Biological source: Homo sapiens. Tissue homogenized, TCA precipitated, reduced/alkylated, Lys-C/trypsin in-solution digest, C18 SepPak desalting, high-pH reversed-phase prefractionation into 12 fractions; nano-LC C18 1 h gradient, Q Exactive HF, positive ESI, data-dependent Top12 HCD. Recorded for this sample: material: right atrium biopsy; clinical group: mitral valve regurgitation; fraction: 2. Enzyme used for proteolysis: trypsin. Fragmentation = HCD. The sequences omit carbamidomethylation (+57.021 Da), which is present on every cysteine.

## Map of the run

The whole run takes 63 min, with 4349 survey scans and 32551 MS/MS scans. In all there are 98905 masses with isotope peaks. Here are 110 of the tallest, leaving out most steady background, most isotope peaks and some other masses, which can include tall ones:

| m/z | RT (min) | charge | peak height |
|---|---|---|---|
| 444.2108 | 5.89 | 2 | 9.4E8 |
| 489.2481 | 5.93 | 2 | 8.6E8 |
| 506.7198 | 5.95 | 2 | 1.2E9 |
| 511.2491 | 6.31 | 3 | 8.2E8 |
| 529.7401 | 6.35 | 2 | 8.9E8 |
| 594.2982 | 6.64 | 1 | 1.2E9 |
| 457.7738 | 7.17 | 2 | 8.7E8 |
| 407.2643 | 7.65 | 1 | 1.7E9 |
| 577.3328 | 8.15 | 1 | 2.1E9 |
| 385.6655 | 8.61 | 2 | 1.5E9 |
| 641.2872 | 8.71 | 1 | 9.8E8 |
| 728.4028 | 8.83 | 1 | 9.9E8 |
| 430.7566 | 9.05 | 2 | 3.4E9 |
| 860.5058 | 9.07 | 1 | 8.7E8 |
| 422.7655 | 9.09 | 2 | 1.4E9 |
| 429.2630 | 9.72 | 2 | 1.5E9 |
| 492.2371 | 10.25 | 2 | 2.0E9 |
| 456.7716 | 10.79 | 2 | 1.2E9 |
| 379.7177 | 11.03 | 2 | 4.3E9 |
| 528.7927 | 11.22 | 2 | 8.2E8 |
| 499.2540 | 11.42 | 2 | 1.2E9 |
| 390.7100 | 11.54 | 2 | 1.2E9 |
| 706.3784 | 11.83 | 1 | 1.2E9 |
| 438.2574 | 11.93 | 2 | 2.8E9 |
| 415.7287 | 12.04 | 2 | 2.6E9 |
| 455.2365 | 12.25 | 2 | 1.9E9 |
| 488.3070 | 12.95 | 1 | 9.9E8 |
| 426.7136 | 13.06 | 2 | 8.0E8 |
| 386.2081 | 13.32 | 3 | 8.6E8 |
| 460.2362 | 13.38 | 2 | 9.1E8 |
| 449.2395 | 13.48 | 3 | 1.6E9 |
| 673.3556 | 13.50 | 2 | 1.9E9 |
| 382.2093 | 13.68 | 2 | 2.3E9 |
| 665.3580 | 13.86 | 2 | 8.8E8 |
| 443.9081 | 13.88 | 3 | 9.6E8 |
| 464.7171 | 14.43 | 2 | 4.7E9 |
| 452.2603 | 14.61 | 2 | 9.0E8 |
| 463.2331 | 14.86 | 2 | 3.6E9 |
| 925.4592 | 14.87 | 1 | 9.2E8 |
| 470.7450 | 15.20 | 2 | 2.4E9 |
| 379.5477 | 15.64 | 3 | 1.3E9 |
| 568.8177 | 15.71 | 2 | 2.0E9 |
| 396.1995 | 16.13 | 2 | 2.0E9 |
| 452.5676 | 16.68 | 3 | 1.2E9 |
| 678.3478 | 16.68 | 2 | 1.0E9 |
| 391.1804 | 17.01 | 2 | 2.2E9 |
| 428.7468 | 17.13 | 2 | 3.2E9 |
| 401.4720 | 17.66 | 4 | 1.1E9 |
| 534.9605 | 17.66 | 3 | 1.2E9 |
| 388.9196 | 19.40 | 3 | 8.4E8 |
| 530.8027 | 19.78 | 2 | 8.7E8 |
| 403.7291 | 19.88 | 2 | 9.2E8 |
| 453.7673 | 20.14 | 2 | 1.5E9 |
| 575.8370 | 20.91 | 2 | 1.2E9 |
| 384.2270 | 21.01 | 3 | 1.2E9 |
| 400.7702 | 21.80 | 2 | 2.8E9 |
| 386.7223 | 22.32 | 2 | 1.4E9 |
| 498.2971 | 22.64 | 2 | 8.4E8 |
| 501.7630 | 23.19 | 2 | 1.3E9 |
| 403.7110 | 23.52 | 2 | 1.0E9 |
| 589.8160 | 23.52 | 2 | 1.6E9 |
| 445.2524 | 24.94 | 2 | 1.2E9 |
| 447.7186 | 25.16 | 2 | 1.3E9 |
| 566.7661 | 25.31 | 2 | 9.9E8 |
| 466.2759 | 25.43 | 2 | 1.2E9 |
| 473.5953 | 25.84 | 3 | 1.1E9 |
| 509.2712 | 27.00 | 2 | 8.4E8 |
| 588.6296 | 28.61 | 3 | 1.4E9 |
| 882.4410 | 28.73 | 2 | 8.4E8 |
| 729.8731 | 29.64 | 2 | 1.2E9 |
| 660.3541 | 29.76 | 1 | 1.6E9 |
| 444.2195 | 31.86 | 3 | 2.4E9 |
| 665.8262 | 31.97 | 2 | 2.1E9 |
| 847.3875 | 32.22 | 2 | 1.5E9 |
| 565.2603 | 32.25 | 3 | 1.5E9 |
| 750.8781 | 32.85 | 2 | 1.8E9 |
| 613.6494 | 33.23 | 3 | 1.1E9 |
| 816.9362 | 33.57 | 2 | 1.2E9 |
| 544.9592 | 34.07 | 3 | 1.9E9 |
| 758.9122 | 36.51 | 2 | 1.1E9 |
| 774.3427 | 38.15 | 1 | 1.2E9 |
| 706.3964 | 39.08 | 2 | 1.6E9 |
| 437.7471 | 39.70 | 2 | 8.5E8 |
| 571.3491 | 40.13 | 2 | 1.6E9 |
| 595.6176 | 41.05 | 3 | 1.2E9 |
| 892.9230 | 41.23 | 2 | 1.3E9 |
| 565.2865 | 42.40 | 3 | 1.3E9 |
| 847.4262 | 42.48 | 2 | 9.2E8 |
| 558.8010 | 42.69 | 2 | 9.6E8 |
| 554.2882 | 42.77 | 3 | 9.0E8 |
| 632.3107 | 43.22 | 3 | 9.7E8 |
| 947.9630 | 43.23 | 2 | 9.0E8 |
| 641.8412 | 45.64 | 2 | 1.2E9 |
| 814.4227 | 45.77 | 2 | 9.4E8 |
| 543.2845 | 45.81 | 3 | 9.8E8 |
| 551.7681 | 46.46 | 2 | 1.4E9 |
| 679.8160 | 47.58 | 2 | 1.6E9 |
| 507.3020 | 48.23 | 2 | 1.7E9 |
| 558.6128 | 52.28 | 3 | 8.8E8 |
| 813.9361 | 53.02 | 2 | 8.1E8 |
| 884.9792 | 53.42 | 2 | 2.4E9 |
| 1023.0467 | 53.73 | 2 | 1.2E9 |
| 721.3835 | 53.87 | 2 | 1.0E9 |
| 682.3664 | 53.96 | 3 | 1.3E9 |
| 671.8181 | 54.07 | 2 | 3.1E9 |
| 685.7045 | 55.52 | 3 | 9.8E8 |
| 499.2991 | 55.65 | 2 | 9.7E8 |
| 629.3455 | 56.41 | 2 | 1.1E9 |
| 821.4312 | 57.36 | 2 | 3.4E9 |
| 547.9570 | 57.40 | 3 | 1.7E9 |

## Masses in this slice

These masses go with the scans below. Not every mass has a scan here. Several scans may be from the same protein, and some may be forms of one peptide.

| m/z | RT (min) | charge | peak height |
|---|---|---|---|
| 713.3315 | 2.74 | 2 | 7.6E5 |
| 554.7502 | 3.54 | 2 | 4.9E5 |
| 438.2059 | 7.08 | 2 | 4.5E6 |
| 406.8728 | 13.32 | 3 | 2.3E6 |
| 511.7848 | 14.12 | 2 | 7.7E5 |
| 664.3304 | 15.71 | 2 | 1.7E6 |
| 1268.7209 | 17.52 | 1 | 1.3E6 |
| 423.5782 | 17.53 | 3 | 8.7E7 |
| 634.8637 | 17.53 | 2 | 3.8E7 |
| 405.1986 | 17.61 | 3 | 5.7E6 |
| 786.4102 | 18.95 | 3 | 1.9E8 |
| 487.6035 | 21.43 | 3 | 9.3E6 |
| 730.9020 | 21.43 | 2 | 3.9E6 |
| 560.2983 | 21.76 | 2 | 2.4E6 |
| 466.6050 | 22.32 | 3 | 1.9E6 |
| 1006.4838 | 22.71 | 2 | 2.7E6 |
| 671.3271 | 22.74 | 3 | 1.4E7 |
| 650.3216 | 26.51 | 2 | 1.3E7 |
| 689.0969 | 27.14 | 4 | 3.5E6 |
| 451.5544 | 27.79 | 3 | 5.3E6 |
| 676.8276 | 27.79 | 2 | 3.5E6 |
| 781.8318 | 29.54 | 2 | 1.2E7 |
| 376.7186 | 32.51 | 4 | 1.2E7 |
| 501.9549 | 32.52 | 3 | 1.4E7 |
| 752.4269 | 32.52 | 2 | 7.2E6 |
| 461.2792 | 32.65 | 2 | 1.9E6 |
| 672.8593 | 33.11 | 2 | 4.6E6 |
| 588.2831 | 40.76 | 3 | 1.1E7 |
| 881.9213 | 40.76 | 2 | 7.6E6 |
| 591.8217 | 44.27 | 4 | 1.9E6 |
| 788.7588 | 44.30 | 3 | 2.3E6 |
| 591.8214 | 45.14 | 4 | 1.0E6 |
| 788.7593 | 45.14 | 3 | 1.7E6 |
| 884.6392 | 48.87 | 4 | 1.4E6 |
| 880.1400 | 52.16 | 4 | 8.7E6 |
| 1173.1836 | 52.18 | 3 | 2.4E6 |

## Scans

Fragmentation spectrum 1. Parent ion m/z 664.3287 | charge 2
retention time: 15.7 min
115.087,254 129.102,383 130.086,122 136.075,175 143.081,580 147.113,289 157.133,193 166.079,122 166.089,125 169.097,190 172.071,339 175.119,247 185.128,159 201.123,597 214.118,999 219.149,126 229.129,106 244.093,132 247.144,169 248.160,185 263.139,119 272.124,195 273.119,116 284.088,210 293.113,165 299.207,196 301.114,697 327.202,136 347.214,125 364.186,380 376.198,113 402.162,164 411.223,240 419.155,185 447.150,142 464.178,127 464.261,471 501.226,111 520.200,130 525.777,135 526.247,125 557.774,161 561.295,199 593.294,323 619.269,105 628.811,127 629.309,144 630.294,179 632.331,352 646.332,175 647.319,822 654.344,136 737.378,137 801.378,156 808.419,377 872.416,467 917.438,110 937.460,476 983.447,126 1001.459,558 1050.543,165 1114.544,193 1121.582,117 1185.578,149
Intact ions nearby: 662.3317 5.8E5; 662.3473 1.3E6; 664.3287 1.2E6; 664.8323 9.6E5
First choice: AAALEAM(+15.99)KDYTK
Posterior probability: 0.99
Alternatives: none in contention
Interpreted peaks:
a2+ 115.087
y1-H2O+ 129.102
y1-NH3+ 130.086
imm. Y 136.075
b2+ 143.081
y1+ 147.113
b3+ 214.118
y2+ 248.160
a4+ 299.207
b4+ 327.202
y3+ 411.223
y9-CH4SO++ 525.777
y4+ 526.247
y9++ 557.774
y10-CH4SO++ 561.295
y10++ 593.294
y11++ 628.811
y11++ iso1 629.309
precursor-CH4SO++ 632.331
y5+ 654.344
y6-CH4SO+ 737.378
y6+ 801.378
y7-CH4SO+ 808.419
y7+ 872.416
b9+ 917.438
y8-CH4SO+ 937.460
y8-H2O+ 983.447
y8+ 1001.459
y9-CH4SO+ 1050.543
y9+ 1114.544
y10-CH4SO+ 1121.582
y10+ 1185.578

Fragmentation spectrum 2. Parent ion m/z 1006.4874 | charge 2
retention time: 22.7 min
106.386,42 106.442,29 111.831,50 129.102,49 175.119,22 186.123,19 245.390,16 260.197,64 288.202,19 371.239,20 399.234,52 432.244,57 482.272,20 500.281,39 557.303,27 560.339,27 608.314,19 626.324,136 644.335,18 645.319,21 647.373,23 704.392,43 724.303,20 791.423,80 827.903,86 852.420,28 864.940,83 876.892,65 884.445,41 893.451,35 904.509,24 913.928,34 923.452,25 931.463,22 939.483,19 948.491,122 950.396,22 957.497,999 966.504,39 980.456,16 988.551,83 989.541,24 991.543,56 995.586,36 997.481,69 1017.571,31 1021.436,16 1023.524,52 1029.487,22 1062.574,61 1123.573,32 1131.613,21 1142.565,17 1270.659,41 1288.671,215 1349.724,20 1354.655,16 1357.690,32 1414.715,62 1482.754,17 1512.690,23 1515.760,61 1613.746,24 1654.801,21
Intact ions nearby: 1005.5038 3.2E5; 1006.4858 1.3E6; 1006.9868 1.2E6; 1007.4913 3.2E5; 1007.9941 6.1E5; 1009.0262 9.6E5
First choice: GKGGVTGS(+79.97)PEASISGSKGDLK
Posterior probability: 0.99
Alternatives: none in contention
Interpreted peaks:
y1-H2O+ 129.102
b2+ 186.123
y2+ 260.197
a5+ 371.239
b5+ 399.234
y4+ 432.244
b6-H2O+ 482.272
b6+ 500.281
b7+ 557.303
y5+ 560.339
b8-H3PO4+ 626.324
y6+ 647.373
y7+ 704.392
b8+ 724.303
y8+ 791.423
b19-H3PO4++ 827.903
b10-H3PO4+ 852.420
y19-H3PO4++ 864.940
b19++ 876.892
b20-H3PO4++ 884.445
y9+ 904.509
y19++ 913.928
b11-H3PO4+ 923.452
b10+ 950.396
precursor-H3PO4++ 957.497
y10+ 991.543
precursor-H2O++ 997.481
b11+ 1021.436
y11+ 1062.574
b13-H3PO4+ 1123.573
y13-H2O+ 1270.659
y13+ 1288.671
b16-H3PO4+ 1354.655
y14-H3PO4+ 1357.690
y15-H3PO4+ 1414.715
b17-H3PO4+ 1482.754
y15+ 1512.690
y16-H3PO4+ 1515.760
y16+ 1613.746
b19-H3PO4+ 1654.801

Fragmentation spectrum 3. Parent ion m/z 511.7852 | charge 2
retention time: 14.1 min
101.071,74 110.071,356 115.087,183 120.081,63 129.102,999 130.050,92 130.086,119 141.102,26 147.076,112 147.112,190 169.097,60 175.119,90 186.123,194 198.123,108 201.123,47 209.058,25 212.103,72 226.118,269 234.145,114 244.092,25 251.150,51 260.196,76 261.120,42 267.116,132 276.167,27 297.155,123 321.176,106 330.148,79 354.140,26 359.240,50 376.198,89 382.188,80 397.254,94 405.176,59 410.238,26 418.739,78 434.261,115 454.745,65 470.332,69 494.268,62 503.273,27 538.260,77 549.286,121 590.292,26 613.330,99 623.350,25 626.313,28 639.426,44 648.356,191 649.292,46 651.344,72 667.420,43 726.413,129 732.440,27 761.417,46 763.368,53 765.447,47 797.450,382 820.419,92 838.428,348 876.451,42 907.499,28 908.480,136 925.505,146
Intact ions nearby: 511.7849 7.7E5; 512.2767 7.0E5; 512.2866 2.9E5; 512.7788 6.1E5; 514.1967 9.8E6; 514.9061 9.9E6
First choice: PQALSEHLK
Posterior probability: 0.99
Alternatives: none in contention
Interpreted peaks:
imm. Q 101.071
imm. H 110.071
y1-H2O+ 129.102
y1-NH3+ 130.086
y1+ 147.112
a2+ 198.123
b2+ 226.118
y2+ 260.196
b3+ 297.155
internal SEH 354.140
b7++ 382.188
y3+ 397.254
b4+ 410.238
y8-NH3++ 454.745
precursor-NH3++ 503.273
y5+ 613.330
b6+ 626.313
y6+ 726.413
b7+ 763.368
y7+ 797.450
b8+ 876.451
y8-H2O+ 907.499
y8-NH3+ 908.480
y8+ 925.505

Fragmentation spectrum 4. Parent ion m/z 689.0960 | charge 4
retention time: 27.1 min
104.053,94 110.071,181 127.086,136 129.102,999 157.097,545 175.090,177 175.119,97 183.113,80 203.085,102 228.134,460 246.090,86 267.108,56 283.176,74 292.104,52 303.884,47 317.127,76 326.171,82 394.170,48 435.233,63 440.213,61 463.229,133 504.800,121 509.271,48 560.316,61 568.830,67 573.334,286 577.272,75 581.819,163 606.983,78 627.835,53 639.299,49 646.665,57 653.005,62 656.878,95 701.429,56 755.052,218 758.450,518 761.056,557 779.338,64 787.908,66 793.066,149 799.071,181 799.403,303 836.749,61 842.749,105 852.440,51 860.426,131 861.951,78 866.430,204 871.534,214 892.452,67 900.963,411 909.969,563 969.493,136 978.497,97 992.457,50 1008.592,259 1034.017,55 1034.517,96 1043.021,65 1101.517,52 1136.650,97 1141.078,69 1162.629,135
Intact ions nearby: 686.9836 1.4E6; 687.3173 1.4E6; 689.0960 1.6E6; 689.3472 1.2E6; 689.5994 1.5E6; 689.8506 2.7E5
First choice: GVAMNPVEHPFGGGNH(+15.99)QHIGKPSTIR
Posterior probability: 0.60
Alternatives: GVAMNPVEHP(+15.99)FGGGNHQHIGKPSTIR - 0.10; something unlisted - 0.30
The site of the modification is ambiguous.
Interpreted peaks (best match):
imm. M 104.053
imm. H 110.071
a2+ 129.102
b2+ 157.097
internal AM-CO 175.090
y1+ 175.119
internal AM 203.085
b3+ 228.134
internal MN 246.090
internal EH 267.108
internal GKP 283.176
internal AMN 317.127
internal PVE 326.171
internal NPVE 440.213
internal PVEH 463.229
y9++ 504.800
y10-NH3++ 560.316
y10++ 568.830
y5+ 573.334
y17+++ 606.983
y6+ 701.429
y7+ 758.450
y21+++ 761.056
y15++ 787.908
y22+++ 799.071
y22+++ iso1 799.403
y23+++ 842.749
y16-H2O++ 852.440
b25+++ 860.426
y24+++ 866.430
y8+ 871.534
y17-H2O++ 900.963
y17++ 909.969
y18-H2O++ 969.493
y18++ 978.497
y9+ 1008.592
y19-H2O++ 1034.017
y19-H2O++ iso1 1034.517
y19++ 1043.021
y10+ 1136.650
y21++ 1141.078

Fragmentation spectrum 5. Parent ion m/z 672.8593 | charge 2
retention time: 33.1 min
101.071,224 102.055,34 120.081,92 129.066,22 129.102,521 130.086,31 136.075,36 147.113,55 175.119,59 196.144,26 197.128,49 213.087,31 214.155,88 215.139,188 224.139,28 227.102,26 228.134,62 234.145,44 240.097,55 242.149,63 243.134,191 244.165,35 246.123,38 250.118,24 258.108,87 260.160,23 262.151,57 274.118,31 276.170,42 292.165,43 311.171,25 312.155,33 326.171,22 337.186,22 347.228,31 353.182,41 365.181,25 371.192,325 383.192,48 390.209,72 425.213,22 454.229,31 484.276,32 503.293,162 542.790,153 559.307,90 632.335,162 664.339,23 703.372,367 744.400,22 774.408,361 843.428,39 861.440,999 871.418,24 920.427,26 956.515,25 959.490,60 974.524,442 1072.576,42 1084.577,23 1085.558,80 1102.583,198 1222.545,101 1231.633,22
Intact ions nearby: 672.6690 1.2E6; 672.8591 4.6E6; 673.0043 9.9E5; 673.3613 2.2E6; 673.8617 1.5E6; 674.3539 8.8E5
First choice: LEQLSAAELQSR
Posterior probability: 0.99
Alternatives: none in contention
Interpreted peaks:
imm. Q 101.071
imm. E 102.055
y1+ 175.119
internal QL-CO 214.155
a2+ 215.139
internal EQ-H2O 240.097
internal QL 242.149
b2+ 243.134
internal EQ 258.108
y2+ 262.151
b3-H2O+ 353.182
b3+ 371.192
y3+ 390.209
b4+ 484.276
y4+ 503.293
y10-H2O++ 542.790
y5+ 632.335
precursor-NH3++ 664.339
y6+ 703.372
y7+ 774.408
y8-H2O+ 843.428
y8+ 861.440
y9-H2O+ 956.515
y9+ 974.524
y10-H2O+ 1084.577
y10-NH3+ 1085.558
y10+ 1102.583
y11+ 1231.633

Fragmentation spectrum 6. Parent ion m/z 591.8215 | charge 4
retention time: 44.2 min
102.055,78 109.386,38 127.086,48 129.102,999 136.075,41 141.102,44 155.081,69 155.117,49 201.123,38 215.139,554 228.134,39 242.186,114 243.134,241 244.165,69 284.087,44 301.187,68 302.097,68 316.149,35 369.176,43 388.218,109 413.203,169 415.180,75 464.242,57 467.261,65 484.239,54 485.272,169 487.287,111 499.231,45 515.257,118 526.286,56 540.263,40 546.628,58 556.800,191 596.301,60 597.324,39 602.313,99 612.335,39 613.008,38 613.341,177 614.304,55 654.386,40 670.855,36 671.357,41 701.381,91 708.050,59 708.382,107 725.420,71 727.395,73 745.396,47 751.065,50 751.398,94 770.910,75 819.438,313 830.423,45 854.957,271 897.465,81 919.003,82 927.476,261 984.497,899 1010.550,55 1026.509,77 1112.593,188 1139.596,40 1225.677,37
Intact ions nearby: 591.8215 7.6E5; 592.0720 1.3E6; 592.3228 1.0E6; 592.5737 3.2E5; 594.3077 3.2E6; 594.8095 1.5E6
First choice: LEGDIKAPSLDIKGPEVDVSGPK
Posterior probability: 0.99
Alternatives: none in contention
Interpreted peaks:
imm. E 102.055
internal GP-CO 127.086
y1-H2O+ 129.102
internal GP 155.081
internal SL 201.123
a2+ 215.139
internal IK 242.186
b2+ 243.134
y2+ 244.165
internal EGD-H2O 284.087
y3+ 301.187
internal EGD 302.097
internal SLD 316.149
y4+ 388.218
internal PSLD 413.203
b4+ 415.180
y9++ 464.242
y10-NH3++ 484.239
y14+++ 485.272
y5+ 487.287
internal PSLDI 526.286
internal PEVDV 540.263
y16+++ 546.628
y11++ 556.800
y6+ 602.313
y18+++ 613.008
y12++ 613.341
y13++ 670.855
y13++ iso1 671.357
y7+ 701.381
y21+++ 708.050
y21+++ iso1 708.382
b7+ 727.395
y22+++ 751.065
y22+++ iso1 751.398
y15++ 770.910
y16++ 819.438
y8+ 830.423
y17++ 854.957
y18++ 919.003
y9+ 927.476
y10+ 984.497
y11+ 1112.593
b11+ 1139.596
y12+ 1225.677

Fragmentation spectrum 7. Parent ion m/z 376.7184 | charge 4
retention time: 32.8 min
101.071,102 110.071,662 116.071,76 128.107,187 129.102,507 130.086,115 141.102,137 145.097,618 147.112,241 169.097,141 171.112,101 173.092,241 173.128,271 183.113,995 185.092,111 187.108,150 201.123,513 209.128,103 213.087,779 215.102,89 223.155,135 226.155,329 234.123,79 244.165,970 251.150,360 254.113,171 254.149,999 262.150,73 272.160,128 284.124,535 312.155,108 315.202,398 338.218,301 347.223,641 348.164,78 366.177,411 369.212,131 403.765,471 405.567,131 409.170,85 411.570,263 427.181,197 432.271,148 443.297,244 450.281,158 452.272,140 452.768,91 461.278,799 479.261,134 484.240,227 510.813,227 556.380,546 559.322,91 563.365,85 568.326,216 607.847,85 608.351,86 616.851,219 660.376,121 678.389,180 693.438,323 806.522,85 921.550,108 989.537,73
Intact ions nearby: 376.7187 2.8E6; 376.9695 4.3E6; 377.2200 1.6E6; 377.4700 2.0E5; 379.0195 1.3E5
First choice: VTAPDVDLHLKAPK
Posterior probability: 0.99
Alternatives: none in contention
Interpreted peaks:
imm. H 110.071
y1-H2O+ 129.102
y1-NH3+ 130.086
internal AP-CO 141.102
internal TA-CO 145.097
y1+ 147.112
internal AP 169.097
internal TA 173.092
a2+ 173.128
b2-H2O+ 183.113
internal PD-CO 185.092
internal DV-CO 187.108
b2+ 201.123
internal PD 213.087
internal DV 215.102
internal LH-CO 223.155
y2-H2O+ 226.155
y2+ 244.165
internal LH 251.150
b3-H2O+ 254.149
b3+ 272.160
internal APD 284.124
internal PDV 312.155
y3+ 315.202
y6++ 347.223
internal DLH 366.177
b4+ 369.212
y7++ 403.765
y11+++ 411.570
internal PDVD 427.181
y4+ 443.297
internal HLKA 450.281
y8-H2O++ 452.272
y8-NH3++ 452.768
y8++ 461.278
internal DLHL 479.261
b5+ 484.240
y9++ 510.813
y5+ 556.380
y10-H2O++ 559.322
y10++ 568.326
y11-H2O++ 607.847
y11-H2O++ iso1 608.351
y11++ 616.851
y6+ 693.438
y7+ 806.522
y8+ 921.550

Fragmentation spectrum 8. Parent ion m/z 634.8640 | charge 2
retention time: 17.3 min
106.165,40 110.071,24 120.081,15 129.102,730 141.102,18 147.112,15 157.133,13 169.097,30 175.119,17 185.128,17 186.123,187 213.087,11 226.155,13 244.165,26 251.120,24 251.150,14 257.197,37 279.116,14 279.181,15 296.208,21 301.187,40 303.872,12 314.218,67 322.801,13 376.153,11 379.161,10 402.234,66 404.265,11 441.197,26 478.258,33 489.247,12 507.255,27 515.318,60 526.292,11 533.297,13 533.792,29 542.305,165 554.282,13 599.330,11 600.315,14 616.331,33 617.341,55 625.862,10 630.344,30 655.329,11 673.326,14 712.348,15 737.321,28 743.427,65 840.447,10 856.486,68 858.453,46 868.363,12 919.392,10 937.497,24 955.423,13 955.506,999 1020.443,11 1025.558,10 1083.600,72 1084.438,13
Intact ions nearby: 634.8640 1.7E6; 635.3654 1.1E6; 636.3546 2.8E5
First choice: GKKPDIDITGPK
Posterior probability: 0.99
Alternatives: none in contention
Interpreted peaks:
y1-H2O+ 129.102
y1+ 147.112
b2-NH3+ 169.097
b2+ 186.123
internal PD 213.087
y2-H2O+ 226.155
y2+ 244.165
internal KK 257.197
b3-H2O+ 296.208
y3+ 301.187
b3+ 314.218
y4+ 402.234
internal PDID 441.197
y9++ 478.258
y5+ 515.318
b5+ 526.292
y10-H2O++ 533.297
y10-NH3++ 533.792
y10++ 542.305
internal PDIDI 554.282
precursor-H2O++ 625.862
y6+ 630.344
internal PDIDIT 655.329
y7+ 743.427
y8-H2O+ 840.447
y8+ 858.453
y9-H2O+ 937.497
y9+ 955.506
b10+ 1025.558
y10+ 1083.600

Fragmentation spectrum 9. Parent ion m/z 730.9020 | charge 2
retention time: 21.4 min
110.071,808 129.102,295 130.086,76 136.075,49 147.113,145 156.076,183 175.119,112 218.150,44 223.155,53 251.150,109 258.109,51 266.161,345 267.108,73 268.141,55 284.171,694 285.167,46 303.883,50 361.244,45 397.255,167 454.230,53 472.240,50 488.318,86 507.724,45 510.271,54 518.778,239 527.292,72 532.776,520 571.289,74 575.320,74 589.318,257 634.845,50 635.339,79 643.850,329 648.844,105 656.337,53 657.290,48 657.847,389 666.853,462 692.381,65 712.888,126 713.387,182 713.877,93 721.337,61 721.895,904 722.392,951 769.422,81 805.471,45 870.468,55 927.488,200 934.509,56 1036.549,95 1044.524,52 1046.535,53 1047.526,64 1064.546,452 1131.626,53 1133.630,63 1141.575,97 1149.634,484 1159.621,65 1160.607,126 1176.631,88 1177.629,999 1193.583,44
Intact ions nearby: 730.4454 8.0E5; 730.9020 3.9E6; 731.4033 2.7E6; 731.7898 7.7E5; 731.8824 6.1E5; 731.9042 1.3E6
First choice: QRLEEITGHLHK
Posterior probability: 0.99
Alternatives: none in contention
Interpreted peaks:
imm. H 110.071
y1-H2O+ 129.102
y1-NH3+ 130.086
y1+ 147.113
internal HL-CO 223.155
internal HL 251.150
y2-H2O+ 266.161
b2-NH3+ 268.141
y2+ 284.171
b2+ 285.167
y3+ 397.255
b4-NH3+ 510.271
b4+ 527.292
b9++ 532.776
b10++ 589.318
b11-H2O++ 648.844
b5+ 656.337
b11++ 657.847
y6+ 692.381
precursor-H2O++ 721.895
precursor-NH3++ 722.392
b6+ 769.422
y7+ 805.471
b7+ 870.468
b8+ 927.488
y8+ 934.509
a9+ 1036.549
b9-H2O+ 1046.535
b9-NH3+ 1047.526
b9+ 1064.546
a10+ 1149.634
b10-H2O+ 1159.621
b10-NH3+ 1160.607
y10+ 1176.631
b10+ 1177.629

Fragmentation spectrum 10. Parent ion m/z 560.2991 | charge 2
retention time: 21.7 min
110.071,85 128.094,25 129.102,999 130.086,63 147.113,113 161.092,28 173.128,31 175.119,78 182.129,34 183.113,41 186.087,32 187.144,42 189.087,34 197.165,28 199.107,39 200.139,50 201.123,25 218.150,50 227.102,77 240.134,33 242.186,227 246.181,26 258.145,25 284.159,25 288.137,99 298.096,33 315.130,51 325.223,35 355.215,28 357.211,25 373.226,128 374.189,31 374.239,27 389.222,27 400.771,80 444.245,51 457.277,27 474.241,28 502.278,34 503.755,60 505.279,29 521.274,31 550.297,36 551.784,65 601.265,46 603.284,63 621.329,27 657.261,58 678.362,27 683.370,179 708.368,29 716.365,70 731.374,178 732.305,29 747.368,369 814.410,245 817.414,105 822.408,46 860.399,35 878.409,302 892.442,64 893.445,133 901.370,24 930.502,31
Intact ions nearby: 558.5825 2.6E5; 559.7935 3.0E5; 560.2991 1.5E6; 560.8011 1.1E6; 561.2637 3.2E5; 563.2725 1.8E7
First choice: LKMPEM(+15.99)NIK
Posterior probability: 0.99
Alternatives: none in contention
Interpreted peaks:
y1-H2O+ 129.102
y1-NH3+ 130.086
y1+ 147.113
b2+ 242.186
b3-H2O+ 355.215
y3-NH3+ 357.211
b3+ 373.226
y6++ 374.189
y3+ 374.239
y4-CH4SO+ 457.277
y8++ 503.755
y4+ 521.274
precursor-NH3++ 551.784
internal PEM(+15.99)NI 601.265
y6-CH4SO+ 683.370
y6+ 747.368
y7-CH4SO+ 814.410
b7+ 860.399
y7+ 878.409

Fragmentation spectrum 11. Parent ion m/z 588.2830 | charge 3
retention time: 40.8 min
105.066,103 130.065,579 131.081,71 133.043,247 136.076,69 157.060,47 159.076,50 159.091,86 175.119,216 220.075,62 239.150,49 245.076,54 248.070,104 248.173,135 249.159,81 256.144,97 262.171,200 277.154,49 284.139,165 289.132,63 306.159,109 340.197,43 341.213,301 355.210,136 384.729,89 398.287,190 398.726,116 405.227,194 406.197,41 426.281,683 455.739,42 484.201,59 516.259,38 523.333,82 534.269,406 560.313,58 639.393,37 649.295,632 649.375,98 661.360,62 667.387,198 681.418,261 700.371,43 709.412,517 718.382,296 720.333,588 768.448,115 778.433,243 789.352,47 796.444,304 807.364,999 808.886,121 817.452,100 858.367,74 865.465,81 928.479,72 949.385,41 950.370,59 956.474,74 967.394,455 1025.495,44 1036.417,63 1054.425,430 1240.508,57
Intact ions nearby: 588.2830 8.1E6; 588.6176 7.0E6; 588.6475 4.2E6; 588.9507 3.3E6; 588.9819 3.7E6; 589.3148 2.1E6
First choice: VRGLPWSCSADEVMR
Posterior probability: 0.99
Alternatives: none in contention
Interpreted peaks:
internal SA-CO 131.081
imm. C(cam) 133.043
internal SA 159.076
imm. W 159.091
y1+ 175.119
internal SC-CO 220.075
b2-NH3+ 239.150
internal DE 245.076
internal SC 248.070
internal PW-CO 256.144
b5++ 262.171
internal PW 284.139
y2-NH3+ 289.132
y2+ 306.159
b6++ 355.210
a4+ 398.287
b7++ 398.726
y3+ 405.227
b4+ 426.281
y8++ 484.201
y4-H2O+ 516.259
b5+ 523.333
y4+ 534.269
y5+ 649.295
a6+ 681.418
b6+ 709.412
y6+ 720.333
a7+ 768.448
b7-H2O+ 778.433
y7-H2O+ 789.352
b7+ 796.444
y7+ 807.364
a8+ 928.479
y8-H2O+ 949.385
y8-NH3+ 950.370
b8+ 956.474
y8+ 967.394
b9-H2O+ 1025.495
y9-H2O+ 1036.417
y9+ 1054.425
y10+ 1240.508
Looks chimeric with: IYELAAGGTAVGTGLNTR, 3+, precursor 588.65. Ions: b2+ 277.154, b3+ 406.197, y5+ 560.313, y6+ 661.360, y7+ 718.382, y8+ 817.452

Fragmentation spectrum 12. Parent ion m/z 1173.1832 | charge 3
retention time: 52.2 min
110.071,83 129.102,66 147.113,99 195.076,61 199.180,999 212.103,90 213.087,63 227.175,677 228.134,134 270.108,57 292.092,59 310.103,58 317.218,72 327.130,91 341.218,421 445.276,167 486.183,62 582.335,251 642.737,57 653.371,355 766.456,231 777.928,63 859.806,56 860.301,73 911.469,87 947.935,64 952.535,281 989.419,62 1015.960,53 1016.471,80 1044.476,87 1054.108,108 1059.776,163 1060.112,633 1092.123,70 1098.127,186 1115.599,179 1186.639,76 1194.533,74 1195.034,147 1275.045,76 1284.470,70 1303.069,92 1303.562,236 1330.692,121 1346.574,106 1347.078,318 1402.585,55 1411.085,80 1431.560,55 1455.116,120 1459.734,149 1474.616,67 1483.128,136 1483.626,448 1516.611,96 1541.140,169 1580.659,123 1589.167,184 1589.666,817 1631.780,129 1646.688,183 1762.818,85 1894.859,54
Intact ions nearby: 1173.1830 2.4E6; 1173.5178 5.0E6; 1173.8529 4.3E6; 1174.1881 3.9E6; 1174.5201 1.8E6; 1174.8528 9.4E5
First choice: LINPDGSESGCGGWGHMMGDEGSAYWIAHQAVK
Posterior probability: 0.99
Alternatives: none in contention
Interpreted peaks:
imm. H 110.071
y1-H2O+ 129.102
y1+ 147.113
a2+ 199.180
internal NP 212.103
internal PD 213.087
b2+ 227.175
internal IN 228.134
internal PDG 270.108
y3+ 317.218
internal NPD 327.130
b3+ 341.218
y4+ 445.276
internal PDGSE 486.183
y5+ 582.335
y6+ 653.371
y7+ 766.456
y8+ 952.535
y18++ 1015.960
y19++ 1044.476
y30+++ 1059.776
y9+ 1115.599
y10+ 1186.639
y22++ 1194.533
y22++ iso1 1195.034
y24++ 1303.069
y24++ iso1 1303.562
y12+ 1330.692
y25++ 1346.574
y25++ iso1 1347.078
y26-NH3++ 1402.585
y26++ 1411.085
y13+ 1459.734
y28-NH3++ 1474.616
y28++ 1483.128
y28++ iso1 1483.626
y30-NH3++ 1580.659
y30++ 1589.167
y15+ 1631.780
y16+ 1762.818

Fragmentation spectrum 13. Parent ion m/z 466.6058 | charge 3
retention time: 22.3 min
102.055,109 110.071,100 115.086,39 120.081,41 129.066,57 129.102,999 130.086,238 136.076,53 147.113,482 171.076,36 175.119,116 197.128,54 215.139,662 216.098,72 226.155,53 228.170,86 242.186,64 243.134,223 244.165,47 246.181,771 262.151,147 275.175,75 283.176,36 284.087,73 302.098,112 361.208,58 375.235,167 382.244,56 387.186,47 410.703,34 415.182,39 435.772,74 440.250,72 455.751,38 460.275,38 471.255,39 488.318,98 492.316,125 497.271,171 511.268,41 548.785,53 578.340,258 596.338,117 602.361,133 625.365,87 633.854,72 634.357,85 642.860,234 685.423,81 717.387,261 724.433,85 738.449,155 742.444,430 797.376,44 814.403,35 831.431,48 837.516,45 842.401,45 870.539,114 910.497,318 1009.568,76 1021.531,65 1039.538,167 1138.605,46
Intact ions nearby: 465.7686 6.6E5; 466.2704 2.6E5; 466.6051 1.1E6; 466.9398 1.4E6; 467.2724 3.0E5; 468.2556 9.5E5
First choice: LEGDLKGPKVDVK
Posterior probability: 0.99
Alternatives: none in contention
Interpreted peaks:
imm. E 102.055
y1-H2O+ 129.102
y1-NH3+ 130.086
y1+ 147.113
a2+ 215.139
internal PK 226.155
y2-H2O+ 228.170
internal LK 242.186
b2+ 243.134
y2+ 246.181
internal KGP 283.176
internal EGD-H2O 284.087
internal EGD 302.098
y3+ 361.208
internal GPKV 382.244
a4+ 387.186
b4+ 415.182
y8++ 435.772
internal PKVD 440.250
y4+ 460.275
y9++ 492.316
y11++ 578.340
y12-H2O++ 633.854
y12-H2O++ iso1 634.357
y12++ 642.860
y6+ 685.423
y7-H2O+ 724.433
y7+ 742.444
y8+ 870.539

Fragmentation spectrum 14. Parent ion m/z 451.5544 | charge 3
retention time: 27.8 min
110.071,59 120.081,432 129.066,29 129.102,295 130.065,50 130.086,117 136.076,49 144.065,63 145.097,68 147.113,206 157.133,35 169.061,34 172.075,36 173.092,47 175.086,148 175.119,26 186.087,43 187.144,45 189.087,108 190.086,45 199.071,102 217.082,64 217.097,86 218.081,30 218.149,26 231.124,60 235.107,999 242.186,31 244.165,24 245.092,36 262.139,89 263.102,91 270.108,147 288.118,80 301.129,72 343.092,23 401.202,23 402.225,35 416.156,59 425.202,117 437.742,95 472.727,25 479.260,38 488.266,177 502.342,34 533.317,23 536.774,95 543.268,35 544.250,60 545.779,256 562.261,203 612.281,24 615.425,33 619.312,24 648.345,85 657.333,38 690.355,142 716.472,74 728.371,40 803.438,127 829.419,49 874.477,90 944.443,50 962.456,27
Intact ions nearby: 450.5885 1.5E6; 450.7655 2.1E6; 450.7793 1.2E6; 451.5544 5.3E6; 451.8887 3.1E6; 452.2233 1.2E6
First choice: DFDTALKHYDK
Posterior probability: 0.99
Alternatives: none in contention
Interpreted peaks:
imm. H 110.071
imm. F 120.081
y1-H2O+ 129.102
y1-NH3+ 130.086
imm. Y 136.076
internal TA-CO 145.097
y1+ 147.113
internal TA 173.092
internal DT-CO 189.087
internal DT-H2O 199.071
internal DT 217.082
a2+ 235.107
internal LK 242.186
b2-H2O+ 245.092
y2+ 262.139
b2+ 263.102
internal DTA-H2O 270.108
internal DTA 288.118
internal HY 301.129
internal DTAL 401.202
y6++ 402.225
internal HYD 416.156
y3+ 425.202
y7++ 437.742
y8-H2O++ 479.260
y8++ 488.266
y9-H2O++ 536.774
y4-H2O+ 544.250
y9++ 545.779
y4+ 562.261
y10++ 619.312
y5+ 690.355
y6+ 803.438
y7+ 874.477

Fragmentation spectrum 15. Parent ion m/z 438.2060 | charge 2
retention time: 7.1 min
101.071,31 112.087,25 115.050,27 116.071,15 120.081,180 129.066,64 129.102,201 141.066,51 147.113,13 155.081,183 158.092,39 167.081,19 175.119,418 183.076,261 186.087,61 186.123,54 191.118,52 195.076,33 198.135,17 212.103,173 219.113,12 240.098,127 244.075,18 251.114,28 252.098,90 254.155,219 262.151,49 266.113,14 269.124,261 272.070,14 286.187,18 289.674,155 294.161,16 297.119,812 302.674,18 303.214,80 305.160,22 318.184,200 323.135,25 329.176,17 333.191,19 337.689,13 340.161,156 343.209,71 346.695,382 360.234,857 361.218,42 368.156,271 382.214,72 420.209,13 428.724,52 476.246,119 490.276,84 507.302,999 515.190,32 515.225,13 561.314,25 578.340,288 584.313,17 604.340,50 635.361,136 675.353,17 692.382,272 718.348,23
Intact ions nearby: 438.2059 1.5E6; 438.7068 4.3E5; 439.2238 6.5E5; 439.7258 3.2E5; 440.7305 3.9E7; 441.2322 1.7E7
First choice: (-17.03)-QCKDVSR
Posterior probability: 0.90
Alternatives: none in contention
Interpreted peaks:
imm. Q 101.071
imm. R-NH3 112.087
y1-NH3+ 158.092
y1+ 175.119
a2+ 244.075
y2+ 262.151
b2+ 272.070
y5-NH3++ 294.161
y5++ 302.674
y3-H2O+ 343.209
y3+ 361.218
y4+ 476.246
b4+ 515.190
y5+ 604.340

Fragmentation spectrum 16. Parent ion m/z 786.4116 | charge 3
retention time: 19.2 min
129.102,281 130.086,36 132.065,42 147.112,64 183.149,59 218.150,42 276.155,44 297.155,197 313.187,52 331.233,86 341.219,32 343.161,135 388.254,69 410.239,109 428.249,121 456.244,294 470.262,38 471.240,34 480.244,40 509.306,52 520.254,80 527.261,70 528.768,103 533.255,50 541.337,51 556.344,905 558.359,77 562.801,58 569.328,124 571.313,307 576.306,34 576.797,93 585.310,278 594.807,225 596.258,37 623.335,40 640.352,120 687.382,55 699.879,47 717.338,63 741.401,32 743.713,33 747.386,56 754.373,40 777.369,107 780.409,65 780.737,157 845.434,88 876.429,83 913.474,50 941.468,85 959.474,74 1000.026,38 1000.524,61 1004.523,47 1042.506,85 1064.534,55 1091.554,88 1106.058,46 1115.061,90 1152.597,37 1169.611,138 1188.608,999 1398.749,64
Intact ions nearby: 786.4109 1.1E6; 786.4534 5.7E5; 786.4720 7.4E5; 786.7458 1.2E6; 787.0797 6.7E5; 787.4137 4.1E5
First choice: unknown

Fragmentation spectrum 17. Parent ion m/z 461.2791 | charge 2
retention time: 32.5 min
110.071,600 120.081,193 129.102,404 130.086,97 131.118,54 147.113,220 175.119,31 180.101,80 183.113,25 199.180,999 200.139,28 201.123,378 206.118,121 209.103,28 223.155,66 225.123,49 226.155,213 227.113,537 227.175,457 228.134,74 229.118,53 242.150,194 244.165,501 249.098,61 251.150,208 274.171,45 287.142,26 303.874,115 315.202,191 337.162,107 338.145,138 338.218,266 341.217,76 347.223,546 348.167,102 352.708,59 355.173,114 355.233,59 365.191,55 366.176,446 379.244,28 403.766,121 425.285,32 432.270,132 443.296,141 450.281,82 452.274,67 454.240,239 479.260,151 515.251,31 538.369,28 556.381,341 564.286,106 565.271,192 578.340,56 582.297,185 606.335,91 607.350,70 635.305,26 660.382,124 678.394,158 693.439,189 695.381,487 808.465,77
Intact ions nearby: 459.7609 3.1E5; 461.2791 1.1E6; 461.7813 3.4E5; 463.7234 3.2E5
Compared with scan 7, the neutral mass is about 582.30 Da lighter. The peaks in common include scan 7's y1+, y2+, y3+, y4+, y5+, y6+, y6++ and y7++.
First choice: DLHLKAPK
Posterior probability: 0.99
Alternatives: none in contention
Interpreted peaks:
imm. H 110.071
y1-H2O+ 129.102
y1-NH3+ 130.086
y1+ 147.113
internal KA 200.139
a2+ 201.123
internal LH-CO 223.155
y2-H2O+ 226.155
b2+ 229.118
y2+ 244.165
internal LH 251.150
y3+ 315.202
y6++ 347.223
b3-H2O+ 348.167
b3+ 366.176
internal HLK 379.244
y7++ 403.766
y4-H2O+ 425.285
y4+ 443.296
internal HLKA 450.281
precursor-H2O++ 452.274
b4+ 479.260
y5+ 556.381
b5+ 607.350
b6-H2O+ 660.382
b6+ 678.394
y6+ 693.439

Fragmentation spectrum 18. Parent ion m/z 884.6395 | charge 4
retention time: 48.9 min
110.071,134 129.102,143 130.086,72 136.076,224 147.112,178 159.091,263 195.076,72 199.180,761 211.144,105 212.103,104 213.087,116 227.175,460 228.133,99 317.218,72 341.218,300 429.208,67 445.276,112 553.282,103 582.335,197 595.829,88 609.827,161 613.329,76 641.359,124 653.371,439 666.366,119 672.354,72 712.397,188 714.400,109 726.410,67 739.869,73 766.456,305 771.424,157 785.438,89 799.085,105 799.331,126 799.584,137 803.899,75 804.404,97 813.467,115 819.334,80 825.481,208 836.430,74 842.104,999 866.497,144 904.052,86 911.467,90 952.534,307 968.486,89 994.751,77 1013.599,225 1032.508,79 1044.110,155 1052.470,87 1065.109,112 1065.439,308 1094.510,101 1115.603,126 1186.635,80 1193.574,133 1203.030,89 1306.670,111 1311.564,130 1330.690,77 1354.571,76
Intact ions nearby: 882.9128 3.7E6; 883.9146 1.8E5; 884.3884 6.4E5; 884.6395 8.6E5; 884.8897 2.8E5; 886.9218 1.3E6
First choice: LINPDGSESGCGGWGHM(+15.99)MGDEGSAYWIAHQAVK at M+2
Posterior probability: 0.45
Alternatives: LINPDGSESGCGGWGHMM(+15.99)GDEGSAYWIAHQAVK at M+2 - 0.45; something unlisted - 0.10
The site of the modification is ambiguous.
Interpreted peaks (best match):
imm. H 110.071
y1-H2O+ 129.102
y1-NH3+ 130.086
imm. Y 136.076
y1+ 147.112
imm. W 159.091
a2+ 199.180
internal NP 212.103
internal PD 213.087
b2+ 227.175
internal IN 228.133
y3+ 317.218
b3+ 341.218
y4+ 445.276
y5+ 582.335
y6+ 653.371
y7+ 766.456
y30++++ 799.085
y30++++ iso1 799.331
y30++++ iso2 799.584
y8+ 952.534
y19++ 1052.470
y30+++ 1065.109
y30+++ iso1 1065.439
y9+ 1115.603
y10+ 1186.635
y12+ 1330.690
y25++ 1354.571

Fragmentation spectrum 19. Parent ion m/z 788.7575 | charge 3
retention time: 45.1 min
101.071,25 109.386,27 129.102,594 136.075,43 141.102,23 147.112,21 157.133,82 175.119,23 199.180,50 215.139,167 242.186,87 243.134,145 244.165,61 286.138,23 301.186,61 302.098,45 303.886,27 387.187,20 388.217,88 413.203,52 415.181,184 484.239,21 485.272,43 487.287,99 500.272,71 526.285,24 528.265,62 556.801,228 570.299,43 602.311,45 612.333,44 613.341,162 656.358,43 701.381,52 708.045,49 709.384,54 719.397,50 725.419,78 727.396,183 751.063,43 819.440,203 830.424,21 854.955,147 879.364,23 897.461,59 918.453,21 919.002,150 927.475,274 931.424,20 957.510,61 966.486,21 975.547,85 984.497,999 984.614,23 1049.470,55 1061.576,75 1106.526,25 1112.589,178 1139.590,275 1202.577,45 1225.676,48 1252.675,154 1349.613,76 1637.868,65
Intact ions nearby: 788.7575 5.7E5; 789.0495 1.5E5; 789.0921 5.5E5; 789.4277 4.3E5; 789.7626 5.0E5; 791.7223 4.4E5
The same neutral mass as scan 6, in a different charge state. Shared peaks include scan 6's y11++, y12+, y12++, y16++, y17++, y18++, y21+++ and y22+++.
First choice: LEGDIKAPSLDIKGPEVDVSGPK
Posterior probability: 0.99
Alternatives: none in contention
Interpreted peaks:
y1-H2O+ 129.102
y1+ 147.112
a2+ 215.139
internal IK 242.186
b2+ 243.134
y2+ 244.165
internal GDI 286.138
y3+ 301.186
internal EGD 302.098
a4+ 387.187
y4+ 388.217
internal PSLD 413.203
b4+ 415.181
y10-NH3++ 484.239
y5+ 487.287
a5+ 500.272
internal PSLDI 526.285
b5+ 528.265
y11++ 556.801
b11++ 570.299
y6+ 602.311
y12++ 613.341
b6+ 656.358
y7+ 701.381
y21+++ 708.045
b7-H2O+ 709.384
b14++ 719.397
b7+ 727.396
y22+++ 751.063
y16++ 819.440
y8+ 830.424
y17++ 854.955
y18++ 919.002
y9+ 927.475
y10-H2O+ 966.486
y19++ 975.547
y10+ 984.497
y21++ 1061.576
y11+ 1112.589
b11+ 1139.590
y12+ 1225.676
b12+ 1252.675
y16+ 1637.868

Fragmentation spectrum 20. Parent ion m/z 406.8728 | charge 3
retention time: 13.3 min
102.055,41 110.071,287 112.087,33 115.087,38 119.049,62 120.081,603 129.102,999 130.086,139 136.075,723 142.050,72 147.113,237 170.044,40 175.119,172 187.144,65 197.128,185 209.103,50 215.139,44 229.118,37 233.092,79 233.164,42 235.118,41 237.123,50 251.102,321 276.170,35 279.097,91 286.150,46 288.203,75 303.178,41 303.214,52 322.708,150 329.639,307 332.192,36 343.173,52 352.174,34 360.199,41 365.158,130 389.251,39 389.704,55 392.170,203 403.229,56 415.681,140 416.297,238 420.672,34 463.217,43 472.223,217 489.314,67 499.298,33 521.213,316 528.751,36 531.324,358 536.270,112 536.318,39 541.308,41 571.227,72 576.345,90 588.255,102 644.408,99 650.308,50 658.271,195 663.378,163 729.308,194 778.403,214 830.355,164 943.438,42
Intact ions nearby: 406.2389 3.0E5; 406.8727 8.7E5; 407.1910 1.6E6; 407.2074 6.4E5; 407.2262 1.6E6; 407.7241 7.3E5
First choice: FKLTAHEGCR
Posterior probability: 0.99
Alternatives: none in contention
Interpreted peaks:
imm. E 102.055
imm. H 110.071
imm. R-NH3 112.087
imm. F 120.081
y1+ 175.119
b2+ 276.170
y5++ 329.639
y6++ 365.158
b3+ 389.251
y3+ 392.170
y7++ 415.681
y8-H2O++ 463.217
y8++ 472.223
y4+ 521.213
y9++ 536.270
y5+ 658.271
y6+ 729.308
y7+ 830.355
y8+ 943.438

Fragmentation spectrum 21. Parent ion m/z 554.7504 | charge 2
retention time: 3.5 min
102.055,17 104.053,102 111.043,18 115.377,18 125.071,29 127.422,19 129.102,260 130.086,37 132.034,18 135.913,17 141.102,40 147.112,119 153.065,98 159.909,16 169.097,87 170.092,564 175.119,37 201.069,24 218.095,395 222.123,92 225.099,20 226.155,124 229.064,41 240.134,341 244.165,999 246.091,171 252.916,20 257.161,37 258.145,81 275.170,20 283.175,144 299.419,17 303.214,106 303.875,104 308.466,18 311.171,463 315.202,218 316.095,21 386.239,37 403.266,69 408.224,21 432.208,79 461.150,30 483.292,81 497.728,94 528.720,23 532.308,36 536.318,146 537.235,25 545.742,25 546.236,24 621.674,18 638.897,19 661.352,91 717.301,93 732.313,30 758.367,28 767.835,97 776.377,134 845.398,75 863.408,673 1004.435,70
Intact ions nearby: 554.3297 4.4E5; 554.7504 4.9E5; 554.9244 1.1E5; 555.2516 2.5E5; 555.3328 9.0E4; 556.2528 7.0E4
First choice: NMSDEEKQK
Posterior probability: 0.99
Alternatives: none in contention
Interpreted peaks:
imm. E 102.055
imm. M 104.053
y1-H2O+ 129.102
y1-NH3+ 130.086
y1+ 147.112
a2+ 218.095
b2-NH3+ 229.064
b2+ 246.091
y2-H2O+ 257.161
y2-NH3+ 258.145
y2+ 275.170
b3-NH3+ 316.095
y3-NH3+ 386.239
y3+ 403.266
y7++ 432.208
internal SDEE 461.150
y8++ 497.728
y4+ 532.308
precursor-H2O++ 545.742
precursor-NH3++ 546.236
y5+ 661.352
y6-H2O+ 758.367
y6+ 776.377
y7-H2O+ 845.398
y7+ 863.408

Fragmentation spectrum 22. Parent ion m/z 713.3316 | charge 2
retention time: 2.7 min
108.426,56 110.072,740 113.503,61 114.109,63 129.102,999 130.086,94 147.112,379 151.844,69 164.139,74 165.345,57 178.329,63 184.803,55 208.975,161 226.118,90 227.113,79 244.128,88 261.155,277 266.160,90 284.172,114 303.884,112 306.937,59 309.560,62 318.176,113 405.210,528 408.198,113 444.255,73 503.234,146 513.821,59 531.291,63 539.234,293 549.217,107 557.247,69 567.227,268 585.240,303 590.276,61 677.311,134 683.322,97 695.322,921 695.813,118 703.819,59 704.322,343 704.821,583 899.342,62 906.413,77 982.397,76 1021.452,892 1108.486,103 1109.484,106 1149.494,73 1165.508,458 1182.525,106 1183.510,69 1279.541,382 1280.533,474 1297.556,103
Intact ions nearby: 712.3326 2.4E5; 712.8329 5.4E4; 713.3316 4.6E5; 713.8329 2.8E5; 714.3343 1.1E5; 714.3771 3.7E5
First choice: SRLSSSSSNDSGNK
Posterior probability: 0.99
Alternatives: none in contention
Interpreted peaks:
y1-H2O+ 129.102
y1-NH3+ 130.086
y1+ 147.112
b2-NH3+ 227.113
y2-NH3+ 244.128
y2+ 261.155
y3+ 318.176
y4+ 405.210
b4+ 444.255
b5+ 531.291
precursor-H2O++ 704.322
precursor-NH3++ 704.821
b9+ 906.413
y10+ 982.397
b10+ 1021.452
b11+ 1108.486
b11+ iso1 1109.484
b12+ 1165.508
y12+ 1182.525
b13+ 1279.541
b13+ iso1 1280.533

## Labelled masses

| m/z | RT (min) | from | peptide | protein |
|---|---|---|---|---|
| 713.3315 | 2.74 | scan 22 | SRLSSSSSNDSGNK | AHNAK |
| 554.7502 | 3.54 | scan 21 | NMSDEEKQK | TTC1 |
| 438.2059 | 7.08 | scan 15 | (-17.03)-QCKDVSR | CLTB |
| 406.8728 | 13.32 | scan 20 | FKLTAHEGCR | LLGL1 |
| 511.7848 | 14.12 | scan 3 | PQALSEHLK | STIP1 |
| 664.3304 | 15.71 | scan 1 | AAALEAM(+15.99)KDYTK | STIP1 |
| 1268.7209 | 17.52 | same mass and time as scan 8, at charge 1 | GKKPDIDITGPK | AHNAK |
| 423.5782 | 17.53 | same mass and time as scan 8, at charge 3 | GKKPDIDITGPK | AHNAK |
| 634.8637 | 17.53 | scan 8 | GKKPDIDITGPK | AHNAK |
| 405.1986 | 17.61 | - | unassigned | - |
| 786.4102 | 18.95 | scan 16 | unassigned | - |
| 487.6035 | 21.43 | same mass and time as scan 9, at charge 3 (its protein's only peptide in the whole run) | QRLEEITGHLHK | MTHFR (rests on one peptide) |
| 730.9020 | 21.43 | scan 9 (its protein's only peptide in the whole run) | QRLEEITGHLHK | MTHFR (rests on one peptide) |
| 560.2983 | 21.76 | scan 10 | LKMPEM(+15.99)NIK | AHNAK |
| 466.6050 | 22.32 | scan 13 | LEGDLKGPKVDVK | AHNAK |
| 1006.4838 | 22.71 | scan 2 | GKGGVTGS(+79.97)PEASISGSKGDLK | AHNAK |
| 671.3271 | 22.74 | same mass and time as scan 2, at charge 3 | GKGGVTGS(+79.97)PEASISGSKGDLK | AHNAK |
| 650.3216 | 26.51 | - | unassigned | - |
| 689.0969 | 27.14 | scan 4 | GVAMNPVEHPFGGGNH(+15.99)QHIGKPSTIR (uncertain) | RPL8, if the peptide is right |
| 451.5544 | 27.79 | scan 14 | DFDTALKHYDK | STIP1 |
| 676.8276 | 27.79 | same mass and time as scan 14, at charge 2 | DFDTALKHYDK | STIP1 |
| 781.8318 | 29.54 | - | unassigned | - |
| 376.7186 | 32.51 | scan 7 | VTAPDVDLHLKAPK | AHNAK |
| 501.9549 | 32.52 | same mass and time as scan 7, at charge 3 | VTAPDVDLHLKAPK | AHNAK |
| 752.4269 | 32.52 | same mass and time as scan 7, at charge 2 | VTAPDVDLHLKAPK | AHNAK |
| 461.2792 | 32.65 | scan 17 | DLHLKAPK | AHNAK |
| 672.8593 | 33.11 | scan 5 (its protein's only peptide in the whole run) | LEQLSAAELQSR | SELENOO (rests on one peptide) |
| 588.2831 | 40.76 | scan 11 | VRGLPWSCSADEVMR | HNRNPH2 |
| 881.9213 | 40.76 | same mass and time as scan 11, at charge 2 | VRGLPWSCSADEVMR | HNRNPH2 |
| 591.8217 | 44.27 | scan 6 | LEGDIKAPSLDIKGPEVDVSGPK | AHNAK |
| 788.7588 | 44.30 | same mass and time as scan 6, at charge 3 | LEGDIKAPSLDIKGPEVDVSGPK | AHNAK |
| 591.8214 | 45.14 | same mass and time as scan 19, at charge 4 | LEGDIKAPSLDIKGPEVDVSGPK | AHNAK |
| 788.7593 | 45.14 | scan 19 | LEGDIKAPSLDIKGPEVDVSGPK | AHNAK |
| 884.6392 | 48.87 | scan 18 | LINPDGSESGCGGWGHM(+15.99)MGDEGSAYWIAHQAVK at M+2 (site uncertain) | NAGK |
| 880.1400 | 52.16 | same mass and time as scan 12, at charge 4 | LINPDGSESGCGGWGHMMGDEGSAYWIAHQAVK | NAGK |
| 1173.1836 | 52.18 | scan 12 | LINPDGSESGCGGWGHMMGDEGSAYWIAHQAVK | NAGK |

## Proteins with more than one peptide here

- Scans 1, 3 and 14: 3 peptides of Stress-induced-phosphoprotein 1 (STIP1, P31948). These scans cover residues 240-250, 435-446 and 515-523 of its 543 residues.
- Scans 2, 6, 7, 8, 10, 13, 17, 19 and 22: 8 peptides of Neuroblast differentiation-associated protein AHNAK (AHNAK, Q09666). These scans cover residues 2567-2575, 3318-3340, 3373-3384, 4121-4128, 4544-4556, 4916-4929, 5724-5744 and 5860-5873 of its 5890 residues.